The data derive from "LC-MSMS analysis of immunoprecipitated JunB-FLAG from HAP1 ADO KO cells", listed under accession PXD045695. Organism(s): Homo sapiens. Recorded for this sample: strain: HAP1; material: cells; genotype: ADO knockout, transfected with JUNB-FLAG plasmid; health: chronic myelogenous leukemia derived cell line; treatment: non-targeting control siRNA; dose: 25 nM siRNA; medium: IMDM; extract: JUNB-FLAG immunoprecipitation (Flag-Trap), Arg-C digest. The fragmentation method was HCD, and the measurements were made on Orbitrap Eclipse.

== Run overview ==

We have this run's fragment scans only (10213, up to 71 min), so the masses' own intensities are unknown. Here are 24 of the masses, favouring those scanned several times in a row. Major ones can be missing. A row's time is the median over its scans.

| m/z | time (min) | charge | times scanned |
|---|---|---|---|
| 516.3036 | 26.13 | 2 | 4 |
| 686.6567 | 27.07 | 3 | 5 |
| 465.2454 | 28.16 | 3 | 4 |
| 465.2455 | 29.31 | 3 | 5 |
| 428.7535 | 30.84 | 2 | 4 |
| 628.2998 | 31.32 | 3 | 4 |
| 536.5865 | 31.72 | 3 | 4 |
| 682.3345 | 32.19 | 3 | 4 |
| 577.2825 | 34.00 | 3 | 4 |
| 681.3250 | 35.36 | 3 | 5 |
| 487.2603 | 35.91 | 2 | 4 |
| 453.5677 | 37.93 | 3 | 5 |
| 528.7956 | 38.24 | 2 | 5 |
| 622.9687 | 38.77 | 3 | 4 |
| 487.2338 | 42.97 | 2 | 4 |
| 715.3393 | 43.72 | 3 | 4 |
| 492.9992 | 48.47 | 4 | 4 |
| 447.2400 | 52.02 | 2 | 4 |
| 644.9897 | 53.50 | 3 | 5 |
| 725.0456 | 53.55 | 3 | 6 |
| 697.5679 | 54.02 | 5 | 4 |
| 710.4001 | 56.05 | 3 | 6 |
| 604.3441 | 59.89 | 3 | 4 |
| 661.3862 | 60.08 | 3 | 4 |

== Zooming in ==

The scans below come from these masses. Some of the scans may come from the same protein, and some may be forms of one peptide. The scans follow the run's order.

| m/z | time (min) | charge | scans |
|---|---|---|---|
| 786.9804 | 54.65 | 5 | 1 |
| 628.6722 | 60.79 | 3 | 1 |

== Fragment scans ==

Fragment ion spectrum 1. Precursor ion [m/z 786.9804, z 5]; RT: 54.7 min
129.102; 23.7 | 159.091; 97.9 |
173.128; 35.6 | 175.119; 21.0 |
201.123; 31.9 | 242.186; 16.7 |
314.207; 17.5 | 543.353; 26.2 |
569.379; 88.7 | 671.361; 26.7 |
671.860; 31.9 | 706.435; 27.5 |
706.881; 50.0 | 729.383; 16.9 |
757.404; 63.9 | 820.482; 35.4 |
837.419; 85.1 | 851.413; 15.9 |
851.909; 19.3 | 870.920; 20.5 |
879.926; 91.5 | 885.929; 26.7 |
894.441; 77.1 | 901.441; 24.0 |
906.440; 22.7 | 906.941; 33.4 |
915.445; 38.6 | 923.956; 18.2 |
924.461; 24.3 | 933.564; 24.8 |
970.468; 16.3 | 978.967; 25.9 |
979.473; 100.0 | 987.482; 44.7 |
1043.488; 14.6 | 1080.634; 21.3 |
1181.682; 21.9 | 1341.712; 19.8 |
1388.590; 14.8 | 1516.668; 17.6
Matched peaks: y1 (175.119); y5 (569.379); y6 (706.435); y7 (820.482); y8 (933.564); y9 (1080.634); y10 (1181.682); y11 (1341.712); y11 2+ (671.361); y12 2+ (706.881); y13 2+ (757.404); y14 2+ (837.419); y15 2+ (894.441); y16 2+ (987.482); b2 (201.123); b3 (314.207); b5 (543.353); b12 2+ (671.860); b13 2+ (729.383); b15 2+ (851.413); b16 2+ (879.926); b17 2+ (915.445); b18 2+ (979.473); y15-NH3 2+ (885.929); y16-NH3 2+ (978.967); b16-H2O 2+ (870.920); b17-H2O 2+ (906.440); b18-H2O 2+ (970.468); a2 (173.128); IK internal (242.186); W immonium (159.091); b15 2+ isotope (851.909); b17-H2O 2+ isotope (906.941)
Putative peptide: SIIKTPKTQDTEDDEGAQWNC(+57.02)TAC(+57.02)TFLNHPALIR
Certainty: near certain, 99%
Close rivals: none in contention

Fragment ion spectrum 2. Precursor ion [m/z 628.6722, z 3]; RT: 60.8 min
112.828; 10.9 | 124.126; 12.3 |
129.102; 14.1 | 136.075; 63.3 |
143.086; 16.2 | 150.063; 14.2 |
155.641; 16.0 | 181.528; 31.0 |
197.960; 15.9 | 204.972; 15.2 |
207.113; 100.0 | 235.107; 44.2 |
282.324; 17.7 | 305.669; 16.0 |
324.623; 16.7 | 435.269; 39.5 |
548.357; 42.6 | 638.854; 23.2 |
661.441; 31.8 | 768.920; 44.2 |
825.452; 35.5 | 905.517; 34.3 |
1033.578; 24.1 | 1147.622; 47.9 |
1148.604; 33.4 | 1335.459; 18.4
Matched peaks: y3 (435.269); y4 (548.357); y5 (661.441); y7 (905.517); y8 (1033.578); y9 (1147.622); y12 2+ (768.920); y13 2+ (825.452); b2 (235.107); a2 (207.113); Y immonium (136.075)
Putative peptide: AYINFKNQEDIILFR
Certainty: near certain, 99%
Close rivals: none in contention

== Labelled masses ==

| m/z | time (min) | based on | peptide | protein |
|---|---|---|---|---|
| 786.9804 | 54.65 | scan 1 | SIIKTPKTQDTEDDEGAQWNC(+57.02)TAC(+57.02)TFLNHPALIR | TAB2 |
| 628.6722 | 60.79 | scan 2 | AYINFKNQEDIILFR | UPF3B |